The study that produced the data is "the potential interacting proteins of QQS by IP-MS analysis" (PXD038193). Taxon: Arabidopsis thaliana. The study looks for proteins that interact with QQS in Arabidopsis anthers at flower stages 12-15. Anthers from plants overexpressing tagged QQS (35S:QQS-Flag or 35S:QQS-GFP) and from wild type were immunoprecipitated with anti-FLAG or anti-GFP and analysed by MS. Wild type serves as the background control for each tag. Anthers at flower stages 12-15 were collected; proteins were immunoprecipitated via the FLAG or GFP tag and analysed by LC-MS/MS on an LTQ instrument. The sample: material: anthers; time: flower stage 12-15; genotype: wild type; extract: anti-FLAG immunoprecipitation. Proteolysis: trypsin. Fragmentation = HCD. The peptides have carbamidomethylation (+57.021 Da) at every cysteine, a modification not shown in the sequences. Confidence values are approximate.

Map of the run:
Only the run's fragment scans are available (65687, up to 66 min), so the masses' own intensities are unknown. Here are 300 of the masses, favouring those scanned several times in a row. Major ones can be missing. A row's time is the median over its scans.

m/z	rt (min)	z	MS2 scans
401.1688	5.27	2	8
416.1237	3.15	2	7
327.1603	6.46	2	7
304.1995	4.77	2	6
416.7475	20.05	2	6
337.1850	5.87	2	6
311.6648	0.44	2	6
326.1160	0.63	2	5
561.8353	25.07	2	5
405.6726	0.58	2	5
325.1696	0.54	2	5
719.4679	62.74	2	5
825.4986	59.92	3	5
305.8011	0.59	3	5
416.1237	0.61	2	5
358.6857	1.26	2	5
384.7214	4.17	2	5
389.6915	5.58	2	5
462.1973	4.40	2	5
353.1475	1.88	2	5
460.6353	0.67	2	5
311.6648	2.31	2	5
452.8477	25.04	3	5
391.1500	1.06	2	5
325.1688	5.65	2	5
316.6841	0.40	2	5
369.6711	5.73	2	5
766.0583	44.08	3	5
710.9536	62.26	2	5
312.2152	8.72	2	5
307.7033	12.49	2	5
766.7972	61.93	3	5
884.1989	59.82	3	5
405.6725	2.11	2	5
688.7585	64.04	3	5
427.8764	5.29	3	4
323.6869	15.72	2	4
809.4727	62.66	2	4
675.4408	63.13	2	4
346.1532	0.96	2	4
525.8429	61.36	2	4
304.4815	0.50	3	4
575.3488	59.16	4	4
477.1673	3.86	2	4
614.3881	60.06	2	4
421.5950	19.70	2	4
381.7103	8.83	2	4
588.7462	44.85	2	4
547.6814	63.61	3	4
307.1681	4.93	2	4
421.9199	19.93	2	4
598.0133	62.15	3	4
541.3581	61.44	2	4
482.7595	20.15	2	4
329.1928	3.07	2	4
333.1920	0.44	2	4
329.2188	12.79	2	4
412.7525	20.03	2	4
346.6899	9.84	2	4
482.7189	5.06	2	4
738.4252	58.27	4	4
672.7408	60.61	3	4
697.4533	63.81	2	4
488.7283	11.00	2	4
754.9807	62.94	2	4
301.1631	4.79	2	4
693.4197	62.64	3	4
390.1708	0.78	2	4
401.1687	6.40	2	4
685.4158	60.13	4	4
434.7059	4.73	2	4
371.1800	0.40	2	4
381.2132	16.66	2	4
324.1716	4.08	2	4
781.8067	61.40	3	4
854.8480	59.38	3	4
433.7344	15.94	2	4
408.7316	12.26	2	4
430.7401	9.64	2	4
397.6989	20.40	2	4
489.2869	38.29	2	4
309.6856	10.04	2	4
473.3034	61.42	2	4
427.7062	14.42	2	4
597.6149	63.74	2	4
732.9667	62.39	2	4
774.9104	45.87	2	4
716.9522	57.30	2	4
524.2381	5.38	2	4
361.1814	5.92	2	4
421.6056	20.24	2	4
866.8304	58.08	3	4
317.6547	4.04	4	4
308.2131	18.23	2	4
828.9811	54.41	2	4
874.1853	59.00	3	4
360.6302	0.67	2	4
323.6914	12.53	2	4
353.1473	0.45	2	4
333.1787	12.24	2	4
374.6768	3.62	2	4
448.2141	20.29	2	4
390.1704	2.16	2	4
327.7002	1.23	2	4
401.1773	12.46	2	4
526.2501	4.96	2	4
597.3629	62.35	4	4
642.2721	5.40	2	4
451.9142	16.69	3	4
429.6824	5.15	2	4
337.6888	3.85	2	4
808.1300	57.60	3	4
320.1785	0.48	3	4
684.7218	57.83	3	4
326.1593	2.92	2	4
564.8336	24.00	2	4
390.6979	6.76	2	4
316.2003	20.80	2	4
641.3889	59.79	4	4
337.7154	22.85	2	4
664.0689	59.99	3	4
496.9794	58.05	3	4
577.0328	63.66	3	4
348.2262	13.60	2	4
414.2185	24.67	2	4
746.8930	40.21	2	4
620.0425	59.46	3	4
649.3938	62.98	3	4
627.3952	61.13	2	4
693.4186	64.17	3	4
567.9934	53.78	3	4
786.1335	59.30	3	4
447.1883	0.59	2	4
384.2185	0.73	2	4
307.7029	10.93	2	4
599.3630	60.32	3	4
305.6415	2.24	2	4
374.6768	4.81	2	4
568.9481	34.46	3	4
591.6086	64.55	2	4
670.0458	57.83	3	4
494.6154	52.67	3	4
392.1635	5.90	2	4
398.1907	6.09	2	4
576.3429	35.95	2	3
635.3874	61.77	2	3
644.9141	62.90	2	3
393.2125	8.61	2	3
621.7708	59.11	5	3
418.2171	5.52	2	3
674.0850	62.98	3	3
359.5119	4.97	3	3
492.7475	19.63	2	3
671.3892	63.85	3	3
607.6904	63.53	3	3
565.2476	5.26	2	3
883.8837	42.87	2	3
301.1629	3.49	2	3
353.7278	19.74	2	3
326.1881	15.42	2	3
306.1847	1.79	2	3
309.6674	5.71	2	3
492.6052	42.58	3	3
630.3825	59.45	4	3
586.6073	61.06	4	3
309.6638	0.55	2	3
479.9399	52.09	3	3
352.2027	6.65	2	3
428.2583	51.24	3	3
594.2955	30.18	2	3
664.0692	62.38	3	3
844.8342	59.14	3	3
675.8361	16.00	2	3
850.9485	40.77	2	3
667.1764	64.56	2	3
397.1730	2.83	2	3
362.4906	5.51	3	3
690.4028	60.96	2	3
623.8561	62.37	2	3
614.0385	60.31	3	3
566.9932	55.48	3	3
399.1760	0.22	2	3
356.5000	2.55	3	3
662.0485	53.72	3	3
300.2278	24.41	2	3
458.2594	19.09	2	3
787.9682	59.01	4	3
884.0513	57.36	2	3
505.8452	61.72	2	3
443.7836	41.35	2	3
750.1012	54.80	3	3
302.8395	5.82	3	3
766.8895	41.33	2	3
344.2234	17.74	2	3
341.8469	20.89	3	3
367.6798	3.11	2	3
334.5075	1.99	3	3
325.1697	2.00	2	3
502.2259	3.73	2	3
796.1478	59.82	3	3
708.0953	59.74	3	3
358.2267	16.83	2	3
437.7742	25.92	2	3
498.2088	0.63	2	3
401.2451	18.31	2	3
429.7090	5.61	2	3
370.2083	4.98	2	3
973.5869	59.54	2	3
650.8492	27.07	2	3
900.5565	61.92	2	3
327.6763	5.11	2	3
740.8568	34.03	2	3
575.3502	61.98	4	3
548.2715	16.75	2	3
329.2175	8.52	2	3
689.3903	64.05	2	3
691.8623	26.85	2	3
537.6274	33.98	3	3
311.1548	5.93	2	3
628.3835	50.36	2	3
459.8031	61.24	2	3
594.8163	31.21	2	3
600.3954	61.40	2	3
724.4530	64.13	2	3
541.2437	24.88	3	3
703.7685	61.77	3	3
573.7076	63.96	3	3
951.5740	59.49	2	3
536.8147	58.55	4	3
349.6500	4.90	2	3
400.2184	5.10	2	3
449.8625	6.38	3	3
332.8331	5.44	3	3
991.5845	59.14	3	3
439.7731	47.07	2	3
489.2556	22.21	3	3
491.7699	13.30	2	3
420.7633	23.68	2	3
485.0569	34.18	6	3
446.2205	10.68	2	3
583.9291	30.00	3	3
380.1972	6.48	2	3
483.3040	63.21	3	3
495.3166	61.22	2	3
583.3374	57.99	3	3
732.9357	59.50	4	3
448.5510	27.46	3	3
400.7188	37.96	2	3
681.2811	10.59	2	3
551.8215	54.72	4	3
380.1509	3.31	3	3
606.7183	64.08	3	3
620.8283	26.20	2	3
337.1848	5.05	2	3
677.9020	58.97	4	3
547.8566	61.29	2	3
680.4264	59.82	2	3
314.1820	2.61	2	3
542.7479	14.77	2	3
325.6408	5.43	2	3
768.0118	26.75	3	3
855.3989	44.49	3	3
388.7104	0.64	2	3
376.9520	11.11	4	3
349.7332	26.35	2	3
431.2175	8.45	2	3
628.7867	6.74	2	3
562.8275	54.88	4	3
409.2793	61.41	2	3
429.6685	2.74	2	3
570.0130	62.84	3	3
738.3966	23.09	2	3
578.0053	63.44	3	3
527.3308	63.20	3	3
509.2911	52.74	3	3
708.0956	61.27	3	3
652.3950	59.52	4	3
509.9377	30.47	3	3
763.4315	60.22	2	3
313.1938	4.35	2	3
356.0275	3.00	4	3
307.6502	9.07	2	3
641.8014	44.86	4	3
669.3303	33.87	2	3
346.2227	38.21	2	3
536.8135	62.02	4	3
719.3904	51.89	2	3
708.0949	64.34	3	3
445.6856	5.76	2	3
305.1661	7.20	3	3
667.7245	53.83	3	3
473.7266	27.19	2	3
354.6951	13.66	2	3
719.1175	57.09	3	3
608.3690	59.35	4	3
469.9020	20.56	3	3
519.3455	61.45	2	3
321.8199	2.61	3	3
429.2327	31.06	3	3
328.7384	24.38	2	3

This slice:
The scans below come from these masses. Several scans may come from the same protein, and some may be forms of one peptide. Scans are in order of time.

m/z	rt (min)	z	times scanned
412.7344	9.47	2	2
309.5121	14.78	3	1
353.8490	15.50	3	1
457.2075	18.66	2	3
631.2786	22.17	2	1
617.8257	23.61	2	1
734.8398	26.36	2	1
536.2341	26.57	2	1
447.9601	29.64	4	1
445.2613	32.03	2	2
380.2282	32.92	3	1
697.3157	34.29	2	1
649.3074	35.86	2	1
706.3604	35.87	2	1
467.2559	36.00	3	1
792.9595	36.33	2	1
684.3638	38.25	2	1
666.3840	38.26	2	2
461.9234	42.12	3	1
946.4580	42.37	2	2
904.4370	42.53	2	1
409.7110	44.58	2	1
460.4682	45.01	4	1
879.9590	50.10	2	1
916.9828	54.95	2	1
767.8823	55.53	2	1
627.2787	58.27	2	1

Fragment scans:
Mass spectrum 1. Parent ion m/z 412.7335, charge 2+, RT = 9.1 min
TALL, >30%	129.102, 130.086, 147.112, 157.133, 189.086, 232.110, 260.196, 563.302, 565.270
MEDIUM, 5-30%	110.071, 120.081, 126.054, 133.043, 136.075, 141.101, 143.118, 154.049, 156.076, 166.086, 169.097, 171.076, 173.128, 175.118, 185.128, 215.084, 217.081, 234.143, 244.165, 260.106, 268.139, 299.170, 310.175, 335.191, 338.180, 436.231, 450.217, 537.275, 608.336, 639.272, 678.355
Identified fragments: -
Best hit: no peptide assigned

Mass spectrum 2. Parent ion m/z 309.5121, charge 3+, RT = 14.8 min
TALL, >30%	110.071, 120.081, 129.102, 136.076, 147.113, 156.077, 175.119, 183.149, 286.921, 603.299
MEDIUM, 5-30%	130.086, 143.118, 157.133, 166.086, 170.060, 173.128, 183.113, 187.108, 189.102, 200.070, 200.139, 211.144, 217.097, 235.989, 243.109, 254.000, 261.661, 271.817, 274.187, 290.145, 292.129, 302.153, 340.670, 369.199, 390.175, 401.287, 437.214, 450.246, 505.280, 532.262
Identified fragments: y1 175.119 | y3 369.199 | y4 532.262 | y5 603.299 | y5^2 302.153 | y7^3 271.817 | b2 211.144 | a2 183.149 | imm H 110.071 | imm Y 136.076
Best hit: LPIAYHGR 0.99
Protein: Fumarylacetoacetase (FAH, Q8RW90)

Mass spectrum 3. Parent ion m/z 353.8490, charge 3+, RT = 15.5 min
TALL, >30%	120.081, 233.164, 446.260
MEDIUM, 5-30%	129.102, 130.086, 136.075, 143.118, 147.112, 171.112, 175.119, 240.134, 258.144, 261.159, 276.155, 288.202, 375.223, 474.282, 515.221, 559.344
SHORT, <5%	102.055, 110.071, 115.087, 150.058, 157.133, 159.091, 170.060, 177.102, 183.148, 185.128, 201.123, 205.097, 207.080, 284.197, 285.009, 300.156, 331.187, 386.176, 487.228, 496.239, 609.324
Identified fragments: y1 175.119 | y2 288.202 | y3 474.282 | b3 386.176 | b4 515.221 | a4 487.228 | imm E 102.055 | imm W 159.091
Best hit: DRNEAWIR 0.90
Protein: Acireductone dioxygenase 3 (ARD3, Q8W108) (or a close relative)

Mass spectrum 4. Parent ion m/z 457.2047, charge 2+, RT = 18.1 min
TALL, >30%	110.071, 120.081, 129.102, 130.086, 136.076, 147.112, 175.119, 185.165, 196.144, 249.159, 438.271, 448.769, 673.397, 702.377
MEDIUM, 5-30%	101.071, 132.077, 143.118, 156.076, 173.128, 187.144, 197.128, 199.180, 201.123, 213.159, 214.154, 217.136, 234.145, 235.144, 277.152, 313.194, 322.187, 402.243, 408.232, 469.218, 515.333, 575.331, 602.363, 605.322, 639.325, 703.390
Identified fragments: y1 175.119 | y2 322.187 | y3 469.218 | y5 639.325 | y5-64 575.331 | imm F 120.081
Best hit: NCGLM[+15.9949]FR 0.90
Protein: Fumarylacetoacetase (FAH, Q8RW90)

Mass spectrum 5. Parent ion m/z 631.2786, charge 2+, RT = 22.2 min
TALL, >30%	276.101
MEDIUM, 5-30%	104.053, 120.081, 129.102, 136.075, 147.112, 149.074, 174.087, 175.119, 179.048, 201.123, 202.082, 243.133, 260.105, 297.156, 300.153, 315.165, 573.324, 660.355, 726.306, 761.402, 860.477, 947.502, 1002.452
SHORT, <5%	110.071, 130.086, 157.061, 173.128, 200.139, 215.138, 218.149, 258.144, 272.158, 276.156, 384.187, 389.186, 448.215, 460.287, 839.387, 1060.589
Identified fragments: y1 175.119 | y4 448.215 | y6 726.306 | y7 839.387 | y8 1002.452 | b2 260.105 | imm M 104.053 | imm Y 136.075
Best hit: MQYLYDESGR 0.99
Protein: Alanine--glyoxylate aminotransferase 2 homolog 1, mitochondrial (AGT2, Q940M2)
Probable co-eluting peptide: NSLSVTSPESIK/2 at m/z 631.33, with y1 147.112 | b2 202.082 | b3 315.165 | y5 573.324 | y6 660.355 | y7 761.402 | y8 860.477 | y9 947.502 | y10 1060.589

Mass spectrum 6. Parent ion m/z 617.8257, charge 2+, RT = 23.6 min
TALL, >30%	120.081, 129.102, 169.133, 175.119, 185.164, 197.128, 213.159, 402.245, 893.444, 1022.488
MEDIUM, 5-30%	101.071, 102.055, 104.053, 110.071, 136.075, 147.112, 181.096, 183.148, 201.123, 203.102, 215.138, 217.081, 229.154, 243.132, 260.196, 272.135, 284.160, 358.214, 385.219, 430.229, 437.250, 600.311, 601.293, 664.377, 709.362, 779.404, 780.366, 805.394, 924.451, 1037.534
Identified fragments: y1 175.119 | y3 437.250 | y5 664.377 | y6 779.404 | y7 893.444 | y8 1022.488 | b2 213.159 | a2 185.164 | imm E 102.055 | imm Y 136.075
Best hit: VLENDNLYVR 0.99
Protein: Heat shock protein HSP20/alpha crystallin family (MNJ7.18, Q9FGJ8)

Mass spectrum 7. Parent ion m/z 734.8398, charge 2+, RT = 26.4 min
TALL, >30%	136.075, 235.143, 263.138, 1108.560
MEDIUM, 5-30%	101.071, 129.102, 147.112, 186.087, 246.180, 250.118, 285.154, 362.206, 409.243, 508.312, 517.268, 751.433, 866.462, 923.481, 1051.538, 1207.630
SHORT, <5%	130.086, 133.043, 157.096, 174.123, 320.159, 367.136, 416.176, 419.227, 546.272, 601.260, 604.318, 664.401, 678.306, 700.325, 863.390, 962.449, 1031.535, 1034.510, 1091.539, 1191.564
Identified fragments: y1 147.112 | y2 246.180 | y10 1031.535 | y11 1191.564 | y1-18 129.102 | y1-17 130.086 | a2 250.118 | imm C(cam) 133.043 | imm Y 136.075
Best hit: NYCGNELSDGLVK 0.90
Protein: Phosphoribosylaminoimidazole-succinocarboxamide synthase, chloroplastic (PUR7, P38025)
Probable co-eluting peptide: VYVGQGDSGVVYVK/2 at m/z 735.39, with b2 263.138 | b3 362.206 | y3 409.243 | b4 419.227 | y4 508.312 | y6 664.401 | y7 751.433 | b9 863.390 | y8 866.462 | y9 923.481 | y10 1051.538 | y11 1108.560 | y12 1207.630

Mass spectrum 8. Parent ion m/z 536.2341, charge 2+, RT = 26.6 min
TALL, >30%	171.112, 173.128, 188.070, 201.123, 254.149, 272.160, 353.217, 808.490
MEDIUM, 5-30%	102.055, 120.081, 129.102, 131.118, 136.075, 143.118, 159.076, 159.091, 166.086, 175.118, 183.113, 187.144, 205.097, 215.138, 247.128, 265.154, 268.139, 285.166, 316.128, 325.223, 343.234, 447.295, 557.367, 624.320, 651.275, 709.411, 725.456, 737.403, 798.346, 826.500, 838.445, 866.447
Identified fragments: y1 175.118 | y5 651.275 | y6 798.346 | imm E 102.055 | imm F 120.081
Best hit: LCFSEMER 0.90
Protein: Putative defensin-like protein 236 (SCRL20, P82639)

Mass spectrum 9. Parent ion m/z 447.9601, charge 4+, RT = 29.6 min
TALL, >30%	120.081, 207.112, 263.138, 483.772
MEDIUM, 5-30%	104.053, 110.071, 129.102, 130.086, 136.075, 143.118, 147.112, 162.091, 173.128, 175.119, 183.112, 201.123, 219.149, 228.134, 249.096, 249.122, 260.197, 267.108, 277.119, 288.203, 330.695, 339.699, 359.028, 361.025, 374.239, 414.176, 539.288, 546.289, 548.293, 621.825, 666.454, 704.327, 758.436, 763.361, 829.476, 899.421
Identified fragments: y1 175.119 | y2 288.203 | y4 546.289 | y7 899.421 | y11^2 704.327 | a2 207.112 | imm H 110.071 | imm F 120.081
Best hit: SFFEEHLHTDEEIR 0.90
Protein: Acireductone dioxygenase 3 (ARD3, Q8W108) (or a close relative)

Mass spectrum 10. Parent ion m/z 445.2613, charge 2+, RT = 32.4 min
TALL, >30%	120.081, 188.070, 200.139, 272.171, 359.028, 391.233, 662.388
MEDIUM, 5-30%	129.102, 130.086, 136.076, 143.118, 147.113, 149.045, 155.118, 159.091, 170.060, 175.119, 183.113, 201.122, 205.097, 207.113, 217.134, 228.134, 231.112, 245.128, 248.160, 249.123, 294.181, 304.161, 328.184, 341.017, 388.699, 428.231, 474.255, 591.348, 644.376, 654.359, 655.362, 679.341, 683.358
Identified fragments: y1 147.113 | y2 294.181 | y3 391.233 | y5 591.348 | y6 662.388 | b2 228.134 | y1-18 129.102 | y1-17 130.086 | y6-18 644.376 | a2 200.139 | imm F 120.081
Best hit: NLASIPFK 0.99
Protein: Phosphoribosylaminoimidazole-succinocarboxamide synthase, chloroplastic (PUR7, P38025)

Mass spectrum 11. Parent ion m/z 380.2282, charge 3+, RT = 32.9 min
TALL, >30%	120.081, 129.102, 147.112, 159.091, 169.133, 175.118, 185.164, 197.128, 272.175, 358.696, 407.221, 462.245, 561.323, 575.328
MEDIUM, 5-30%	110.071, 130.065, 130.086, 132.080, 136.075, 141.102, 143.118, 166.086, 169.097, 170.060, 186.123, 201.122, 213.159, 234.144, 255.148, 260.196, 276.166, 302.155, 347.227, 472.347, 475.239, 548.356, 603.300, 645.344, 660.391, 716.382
Identified fragments: y1 175.118 | y3 475.239 | y5 645.344 | y6 716.382 | y6^2 358.696 | y7^2 407.221 | b2 213.159 | a2 185.164 | imm H 110.071 | imm Y 136.075
Best hit: IVLPAGIYHR 0.99
Protein: Acireductone dioxygenase 3 (ARD3, Q8W108) (or a close relative)

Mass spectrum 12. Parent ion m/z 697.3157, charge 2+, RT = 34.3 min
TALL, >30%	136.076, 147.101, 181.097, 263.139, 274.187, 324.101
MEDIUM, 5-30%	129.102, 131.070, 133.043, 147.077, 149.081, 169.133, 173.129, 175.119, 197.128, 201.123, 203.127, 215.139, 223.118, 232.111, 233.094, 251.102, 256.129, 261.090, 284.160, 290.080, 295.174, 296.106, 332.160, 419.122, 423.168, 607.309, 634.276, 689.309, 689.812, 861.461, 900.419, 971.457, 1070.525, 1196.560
Identified fragments: y1 175.119 | y2 274.187 | y8 900.419 | y9 971.457 | y10 1070.525 | b2 324.101 | b3 423.168 | a2 296.106 | imm C(cam) 133.043 | imm Y 136.076
Best hit: YCVAGSGYFDVR 0.90
Protein: Acireductone dioxygenase 3 (ARD3, Q8W108)

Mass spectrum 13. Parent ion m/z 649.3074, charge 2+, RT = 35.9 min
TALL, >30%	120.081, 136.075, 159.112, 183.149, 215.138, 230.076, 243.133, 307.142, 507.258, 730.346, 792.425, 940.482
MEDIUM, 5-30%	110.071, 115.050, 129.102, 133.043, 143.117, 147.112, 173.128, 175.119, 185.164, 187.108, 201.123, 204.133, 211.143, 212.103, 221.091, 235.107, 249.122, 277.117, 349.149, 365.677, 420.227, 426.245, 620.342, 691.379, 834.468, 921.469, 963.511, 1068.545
Identified fragments: y1 147.112 | y2 307.142 | y3 420.227 | y4 507.258 | y5 620.342 | y6 691.379 | y7 792.425 | y8 921.469 | y9 1068.545 | b2 115.050 | b3 230.076 | y1-18 129.102 | imm F 120.081 | imm C(cam) 133.043
Best hit: GGDFETALSLCK 0.99
Protein: Small ribosomal subunit protein mS86 (rPPR1) (PPR336, Q8LE47)

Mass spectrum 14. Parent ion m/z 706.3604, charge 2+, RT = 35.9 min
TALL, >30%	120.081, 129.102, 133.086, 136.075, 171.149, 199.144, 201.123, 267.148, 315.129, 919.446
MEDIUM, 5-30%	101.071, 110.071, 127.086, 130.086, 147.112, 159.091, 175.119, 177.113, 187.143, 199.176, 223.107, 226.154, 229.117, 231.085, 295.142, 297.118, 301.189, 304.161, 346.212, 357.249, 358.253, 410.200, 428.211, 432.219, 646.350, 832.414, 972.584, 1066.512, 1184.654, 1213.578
Identified fragments: y1 147.112 | y4 432.219 | y6 646.350 | y8 832.414 | y9 919.446 | y10 1066.512 | y11 1213.578 | b2 199.144 | b3 346.212 | y1-18 129.102 | y1-17 130.086 | a2 171.149 | int. FF-28 267.148 | int. FF 295.142 | imm F 120.081
Best hit: VVFFSGETLNNGK 0.90
Protein: Heat shock protein HSP20/alpha crystallin family (MNJ7.18, Q9FGJ8)

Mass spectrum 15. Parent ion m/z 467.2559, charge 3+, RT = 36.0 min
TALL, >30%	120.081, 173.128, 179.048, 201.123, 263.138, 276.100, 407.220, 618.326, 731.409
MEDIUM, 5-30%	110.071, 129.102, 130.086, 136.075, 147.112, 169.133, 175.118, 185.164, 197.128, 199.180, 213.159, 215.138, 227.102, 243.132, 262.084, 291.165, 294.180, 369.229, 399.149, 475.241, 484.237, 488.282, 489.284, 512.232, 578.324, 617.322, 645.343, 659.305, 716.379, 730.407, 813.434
Against scan 11, this peptide measures about 261.08 Da heavier. Recurring here: scan 11's y1, y3, y5, y6 and y7^2.
Identified fragments: y1 175.118 | y3 475.241 | y5 645.343 | y6 716.379 | y7 813.434 | y7^2 407.220 | b3 262.084 | imm H 110.071 | imm Y 136.075
Best hit: GGM[+15.9949]IVLPAGIYHR 0.99
Protein: Acireductone dioxygenase 3 (ARD3, Q8W108) (or a close relative)

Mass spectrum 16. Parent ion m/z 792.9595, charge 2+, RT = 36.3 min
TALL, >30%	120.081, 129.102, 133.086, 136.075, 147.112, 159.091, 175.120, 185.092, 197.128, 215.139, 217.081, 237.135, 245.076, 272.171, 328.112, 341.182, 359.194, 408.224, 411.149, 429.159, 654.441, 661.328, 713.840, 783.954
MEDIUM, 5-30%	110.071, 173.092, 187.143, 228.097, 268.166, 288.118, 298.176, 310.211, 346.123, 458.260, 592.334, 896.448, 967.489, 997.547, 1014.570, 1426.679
Identified fragments: y1 175.120 | y2 272.171 | y5 654.441 | y9 1014.570 | b4 359.194 | b5 458.260 | y9-17 997.547 | b3-18 228.097 | b4-18 341.182 | precursor-18^2 783.954
Best hit: ASSIVISGTDIIRPR 0.90
Protein: Fumarylacetoacetase (FAH, Q8RW90)

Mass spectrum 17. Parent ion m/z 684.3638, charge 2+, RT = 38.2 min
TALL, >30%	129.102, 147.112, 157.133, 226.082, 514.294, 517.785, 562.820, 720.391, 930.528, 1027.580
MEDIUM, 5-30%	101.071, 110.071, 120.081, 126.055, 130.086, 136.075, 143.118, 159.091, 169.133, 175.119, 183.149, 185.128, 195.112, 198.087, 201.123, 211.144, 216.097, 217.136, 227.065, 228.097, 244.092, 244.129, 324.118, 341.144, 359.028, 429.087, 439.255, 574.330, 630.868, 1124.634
Identified fragments: y1 147.112 | y6 720.391 | y8 930.528 | y9 1027.580 | y9^2 514.294 | y10 1124.634 | y10^2 562.820 | b2 244.092 | b3 341.144 | y1-18 129.102 | y1-17 130.086 | b2-18 226.082 | b2-17 227.065 | b3-17 324.118 | a1 101.071 | a2 216.097 | int. LA-28 157.133 | int. PL-28 183.149 | int. LA 185.128 | int. PP 195.112 | int. PL 211.144 | imm Y 136.075
Best hit: QDPPPLPYLAEK 0.90
Protein: Fumarylacetoacetase (FAH, Q8RW90)

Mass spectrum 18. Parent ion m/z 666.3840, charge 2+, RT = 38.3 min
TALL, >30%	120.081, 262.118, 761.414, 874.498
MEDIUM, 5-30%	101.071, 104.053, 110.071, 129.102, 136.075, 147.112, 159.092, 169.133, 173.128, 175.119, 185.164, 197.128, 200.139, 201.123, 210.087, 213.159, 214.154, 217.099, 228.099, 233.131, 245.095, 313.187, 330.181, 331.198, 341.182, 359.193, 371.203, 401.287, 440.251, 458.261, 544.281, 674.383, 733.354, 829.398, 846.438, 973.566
Relative to scan 16, this peptide measures about 253.15 Da lighter. The peaks in common include scan 16's b4, b5 and y1. Moved by the same mass: scan 16's y5 to 401.287 (y3 here), y9 to 761.414 (y7 here).
Identified fragments: y1 175.119 | y3 401.287 | y6 674.383 | y7 761.414 | y8 874.498 | y9 973.566 | b4 359.193 | b5 458.261 | b3-18 228.099 | b4-18 341.182 | b5-18 440.251 | a4 331.198
Best hit: ASSIVISGTDIIR 0.99
Protein: Fumarylacetoacetase (FAH, Q8RW90)

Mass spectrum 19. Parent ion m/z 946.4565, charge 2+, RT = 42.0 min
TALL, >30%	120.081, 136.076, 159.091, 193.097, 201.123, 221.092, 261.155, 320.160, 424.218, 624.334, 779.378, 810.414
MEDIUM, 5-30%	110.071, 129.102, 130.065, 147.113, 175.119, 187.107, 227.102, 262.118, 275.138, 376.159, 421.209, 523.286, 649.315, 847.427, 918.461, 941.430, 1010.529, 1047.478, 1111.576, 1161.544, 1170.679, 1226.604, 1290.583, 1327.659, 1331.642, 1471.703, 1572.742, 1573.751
Identified fragments: y1 147.113 | y2 261.155 | y3 424.218 | y4 523.286 | y5 624.334 | y6 810.414 | y8 1010.529 | y9 1111.576 | y10 1226.604 | y11 1327.659 | y13 1471.703 | y14 1572.742 | b2 221.092 | b3 320.160 | b4 421.209 | y1-18 129.102 | a2 193.097 | int. VT 201.123 | imm Y 136.076 | imm W 159.091 | y14 13C 1573.751
Best hit: GYVTGSTDTSLWTVYNK 0.99
Protein: Phosphoribosylaminoimidazole-succinocarboxamide synthase, chloroplastic (PUR7, P38025)

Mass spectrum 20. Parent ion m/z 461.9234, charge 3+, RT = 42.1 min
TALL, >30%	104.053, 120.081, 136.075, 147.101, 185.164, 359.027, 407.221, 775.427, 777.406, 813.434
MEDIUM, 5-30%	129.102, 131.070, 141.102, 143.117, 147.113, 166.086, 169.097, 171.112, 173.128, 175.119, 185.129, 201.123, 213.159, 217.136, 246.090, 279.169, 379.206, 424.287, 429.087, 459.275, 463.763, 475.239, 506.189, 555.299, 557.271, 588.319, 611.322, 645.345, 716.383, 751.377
Compared with scan 15, the neutral mass is about 16.00 Da lighter. Shared peaks include scan 15's y1, y3, y5, y6, y7 and y7^2. Shifted by that mass: that scan's b3 to 246.090.
Identified fragments: y1 175.119 | y3 475.239 | y4 588.319 | y5 645.345 | y6 716.383 | y7 813.434 | y7^2 407.221 | y8^2 463.763 | b3 246.090 | imm M 104.053 | imm Y 136.075
Best hit: GGMIVLPAGIYHR 0.99
Protein: Acireductone dioxygenase 3 (ARD3, Q8W108) (or a close relative)

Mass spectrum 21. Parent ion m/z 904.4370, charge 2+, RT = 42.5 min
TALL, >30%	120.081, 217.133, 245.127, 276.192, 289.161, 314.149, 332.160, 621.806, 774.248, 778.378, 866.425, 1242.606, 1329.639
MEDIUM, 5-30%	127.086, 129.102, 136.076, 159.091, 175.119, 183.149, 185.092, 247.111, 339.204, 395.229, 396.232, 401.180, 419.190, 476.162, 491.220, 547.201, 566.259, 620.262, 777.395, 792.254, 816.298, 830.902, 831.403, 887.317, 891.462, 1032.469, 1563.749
Identified fragments: y1 175.119 | y3 289.161 | y5 491.220 | y6 620.262 | y10 1032.469 | y12 1242.606 | y12^2 621.806 | y13 1329.639 | y15 1563.749 | y16^2 830.902 | b2 245.127 | b3 332.160 | b5 566.259 | b3-18 314.149 | a2 217.133 | int. PS 185.092 | int. PLQ 339.204 | int. PSFS 419.190 | imm F 120.081 | y16^2 13C 831.403
Best hit: FPSFSPLQGQVESDGGR 0.99
Protein: hypothetical protein (AT9943_LOCUS8774, A0A7G2EEI5)

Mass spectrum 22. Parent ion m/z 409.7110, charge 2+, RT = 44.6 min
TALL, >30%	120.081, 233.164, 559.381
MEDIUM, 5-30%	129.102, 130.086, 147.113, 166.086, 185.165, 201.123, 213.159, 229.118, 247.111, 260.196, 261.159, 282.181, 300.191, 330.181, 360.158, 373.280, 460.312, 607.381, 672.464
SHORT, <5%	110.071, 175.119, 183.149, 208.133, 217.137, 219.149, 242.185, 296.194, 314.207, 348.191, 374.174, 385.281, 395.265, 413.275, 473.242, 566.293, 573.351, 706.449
Identified fragments: y2 247.111 | b2 229.118 | b3 360.158 | b4 473.242 | a2 201.123
Best hit: VEMIVPM 0.45; or other 0.55
Protein: Fumarylacetoacetase (FAH, Q8RW90), if the peptide is right

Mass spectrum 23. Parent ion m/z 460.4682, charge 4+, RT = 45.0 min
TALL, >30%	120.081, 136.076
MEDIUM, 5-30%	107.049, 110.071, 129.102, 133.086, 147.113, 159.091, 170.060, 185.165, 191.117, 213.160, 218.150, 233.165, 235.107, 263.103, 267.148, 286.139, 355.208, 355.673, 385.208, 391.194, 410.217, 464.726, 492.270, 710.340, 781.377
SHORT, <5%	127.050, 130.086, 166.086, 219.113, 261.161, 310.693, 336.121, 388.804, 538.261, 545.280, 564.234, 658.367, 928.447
Identified fragments: y1 147.113 | y2 218.150 | y3 355.208 | y4 492.270 | y6 710.340 | y6^2 355.673 | y7 781.377 | y7^2 391.194 | y8 928.447 | y8^2 464.726 | y9^2 538.261 | b2 213.160 | b4 385.208 | y1-18 129.102 | y1-17 130.086 | a2 185.165 | int. FA-28 191.117 | int. FA 219.113 | int. DF-28 235.107 | int. DF 263.103 | int. IGD 286.139 | int. GDY 336.121 | imm H 110.071 | imm F 120.081 | imm Y 136.076
Best hit: VIGDYTDFFASMHHAK 0.99
Protein: Fumarylacetoacetase (FAH, Q8RW90)

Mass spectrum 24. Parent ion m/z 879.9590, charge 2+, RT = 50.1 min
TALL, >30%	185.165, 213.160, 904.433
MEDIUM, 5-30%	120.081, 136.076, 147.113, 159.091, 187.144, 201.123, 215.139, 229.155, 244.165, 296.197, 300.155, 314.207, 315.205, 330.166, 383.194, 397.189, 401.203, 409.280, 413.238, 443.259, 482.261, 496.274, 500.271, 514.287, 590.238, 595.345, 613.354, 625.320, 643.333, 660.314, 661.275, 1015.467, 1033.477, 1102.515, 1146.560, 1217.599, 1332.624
Identified fragments: y1 147.113 | y2 244.165 | y3 315.205 | y4 443.259 | y6 660.314 | y8 904.433 | y9 1033.477 | y10 1146.560 | y11 1217.599 | y12 1332.624 | b2 213.160 | b3 314.207 | b6 613.354 | y9-18 1015.467 | b3-18 296.197 | b4-18 409.280 | b6-18 595.345 | a2 185.165 | int. TL-28 187.144 | int. VT 201.123 | int. TL 215.139 | int. LDA 300.155 | int. TLD 330.166 | int. TLDA 401.203 | int. LDAL 413.238 | int. PFGCQ 590.238 | int. PFGCQA 661.275 | imm F 120.081
Best hit: IVTLDALEPFGCQAPK 0.99
Protein: Fumarylacetoacetase (FAH, Q8RW90)

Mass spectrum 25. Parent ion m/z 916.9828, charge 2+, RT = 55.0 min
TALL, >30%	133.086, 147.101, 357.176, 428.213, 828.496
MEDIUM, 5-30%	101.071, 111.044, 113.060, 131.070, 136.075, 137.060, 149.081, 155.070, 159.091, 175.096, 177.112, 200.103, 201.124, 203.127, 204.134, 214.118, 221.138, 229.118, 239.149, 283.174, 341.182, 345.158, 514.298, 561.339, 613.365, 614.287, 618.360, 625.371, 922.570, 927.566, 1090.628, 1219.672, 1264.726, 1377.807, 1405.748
Identified fragments: y2 204.134 | y5 561.339 | y6 618.360 | y8 828.496 | y9 927.566 | y10 1090.628 | y11 1219.672 | y12 1405.748 | b2 229.118 | b3 357.176 | b4 428.213 | b5 614.287 | a2 201.124 | int. PLGPFL 625.371 | imm Q 101.071 | imm Y 136.075 | imm W 159.091
Best hit: DIQAWEYVPLGPFLGK 0.99
Protein: Fumarylacetoacetase (FAH, Q8RW90)

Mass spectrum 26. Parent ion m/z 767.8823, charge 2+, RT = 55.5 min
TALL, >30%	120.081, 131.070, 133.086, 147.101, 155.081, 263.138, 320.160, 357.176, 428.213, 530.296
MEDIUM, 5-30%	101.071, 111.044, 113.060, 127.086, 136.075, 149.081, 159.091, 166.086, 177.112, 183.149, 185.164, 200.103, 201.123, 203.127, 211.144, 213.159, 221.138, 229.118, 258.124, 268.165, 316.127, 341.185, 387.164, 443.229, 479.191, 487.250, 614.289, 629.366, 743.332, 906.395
Compared with scan 25, this peptide measures about 298.20 Da lighter. Shared peaks include that scan's b2, b3, b4 and b5. Shifted by that mass: that scan's y5 to 263.138 (y2 here), y6 to 320.160 (y3 here), y8 to 530.296 (y5 here), y9 to 629.366 (y6 here).
Identified fragments: y1 166.086 | y2 263.138 | y3 320.160 | y5 530.296 | y6 629.366 | b2 229.118 | b3 357.176 | b4 428.213 | b5 614.289 | b6 743.332 | b7 906.395 | a2 201.123 | int. GP-28 127.086 | int. GP 155.081 | int. PL-28 183.149 | int. QA 200.103 | int. PL 211.144 | int. AW 258.124 | int. PLG 268.165 | int. WE 316.127 | int. AWE 387.164 | int. WEY 479.191 | imm Q 101.071 | imm F 120.081 | imm Y 136.075 | imm W 159.091
Best hit: DIQAWEYVPLGPF 0.99
Protein: Fumarylacetoacetase (FAH, Q8RW90)

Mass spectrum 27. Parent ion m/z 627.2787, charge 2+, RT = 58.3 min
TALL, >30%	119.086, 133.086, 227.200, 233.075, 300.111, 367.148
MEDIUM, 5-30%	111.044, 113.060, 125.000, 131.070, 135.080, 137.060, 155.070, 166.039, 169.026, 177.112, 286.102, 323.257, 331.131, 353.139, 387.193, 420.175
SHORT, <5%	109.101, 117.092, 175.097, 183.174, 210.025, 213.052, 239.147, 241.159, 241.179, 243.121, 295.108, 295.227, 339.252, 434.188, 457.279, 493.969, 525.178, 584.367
Identified fragments: -
Best hit: no reliable match

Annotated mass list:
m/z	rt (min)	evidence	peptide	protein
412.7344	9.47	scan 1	unknown	-
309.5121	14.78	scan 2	LPIAYHGR	FAH
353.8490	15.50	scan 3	DRNEAWIR	ARD3 (or a close relative)
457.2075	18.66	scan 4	NCGLM[+15.9949]FR	FAH
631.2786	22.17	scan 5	MQYLYDESGR	AGT2
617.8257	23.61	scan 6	VLENDNLYVR	MNJ7.18
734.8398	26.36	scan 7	NYCGNELSDGLVK	PUR7
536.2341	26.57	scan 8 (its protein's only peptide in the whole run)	LCFSEMER	SCRL20 (rests on one peptide)
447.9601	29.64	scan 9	SFFEEHLHTDEEIR	ARD3 (or a close relative)
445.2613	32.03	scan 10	NLASIPFK	PUR7
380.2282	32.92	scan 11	IVLPAGIYHR	ARD3 (or a close relative)
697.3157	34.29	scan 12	YCVAGSGYFDVR	ARD3
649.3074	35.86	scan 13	GGDFETALSLCK	PPR336
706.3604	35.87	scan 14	VVFFSGETLNNGK	MNJ7.18
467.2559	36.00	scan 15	GGM[+15.9949]IVLPAGIYHR	ARD3 (or a close relative)
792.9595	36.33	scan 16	ASSIVISGTDIIRPR	FAH
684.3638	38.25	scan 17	QDPPPLPYLAEK	FAH
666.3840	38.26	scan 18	ASSIVISGTDIIR	FAH
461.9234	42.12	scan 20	GGMIVLPAGIYHR	ARD3 (or a close relative)
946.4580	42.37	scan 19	GYVTGSTDTSLWTVYNK	PUR7
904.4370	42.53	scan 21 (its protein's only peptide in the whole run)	FPSFSPLQGQVESDGGR	hypothetical protein (A0A7G2EEI5) (rests on one peptide)
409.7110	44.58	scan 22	VEMIVPM (only a guess)	FAH, if the peptide is right
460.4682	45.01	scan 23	VIGDYTDFFASMHHAK	FAH
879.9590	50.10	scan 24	IVTLDALEPFGCQAPK	FAH
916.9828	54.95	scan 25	DIQAWEYVPLGPFLGK	FAH
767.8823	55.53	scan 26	DIQAWEYVPLGPF	FAH
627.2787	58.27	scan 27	unknown	-

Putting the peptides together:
- Scans 2, 4, 16, 17, 18, 23, 24, 25 and 26: 9 peptides of Fumarylacetoacetase (FAH, Q8RW90). These scans cover residues 125-147, 160-182, 243-258 and 268-295 of its 421 residues. Scan 22 may belong here too.
- Scans 3, 9, 11, 12, 15 and 20: 5 peptides of Acireductone dioxygenase 3 (ARD3, Q8W108). These scans cover residues 94-127 and 133-145 of its 199 residues. 4 of the peptides could also come from a close relative.
- Scans 6 and 14: 2 peptides of Heat shock protein HSP20/alpha crystallin family (MNJ7.18, Q9FGJ8). These scans cover residues 41-50 and 72-84 of its 264 residues.
- Scans 7, 10 and 19: 3 peptides of Phosphoribosylaminoimidazole-succinocarboxamide synthase, chloroplastic (PUR7, P38025). These scans cover residues 138-145, 193-209 and 213-225 of its 411 residues.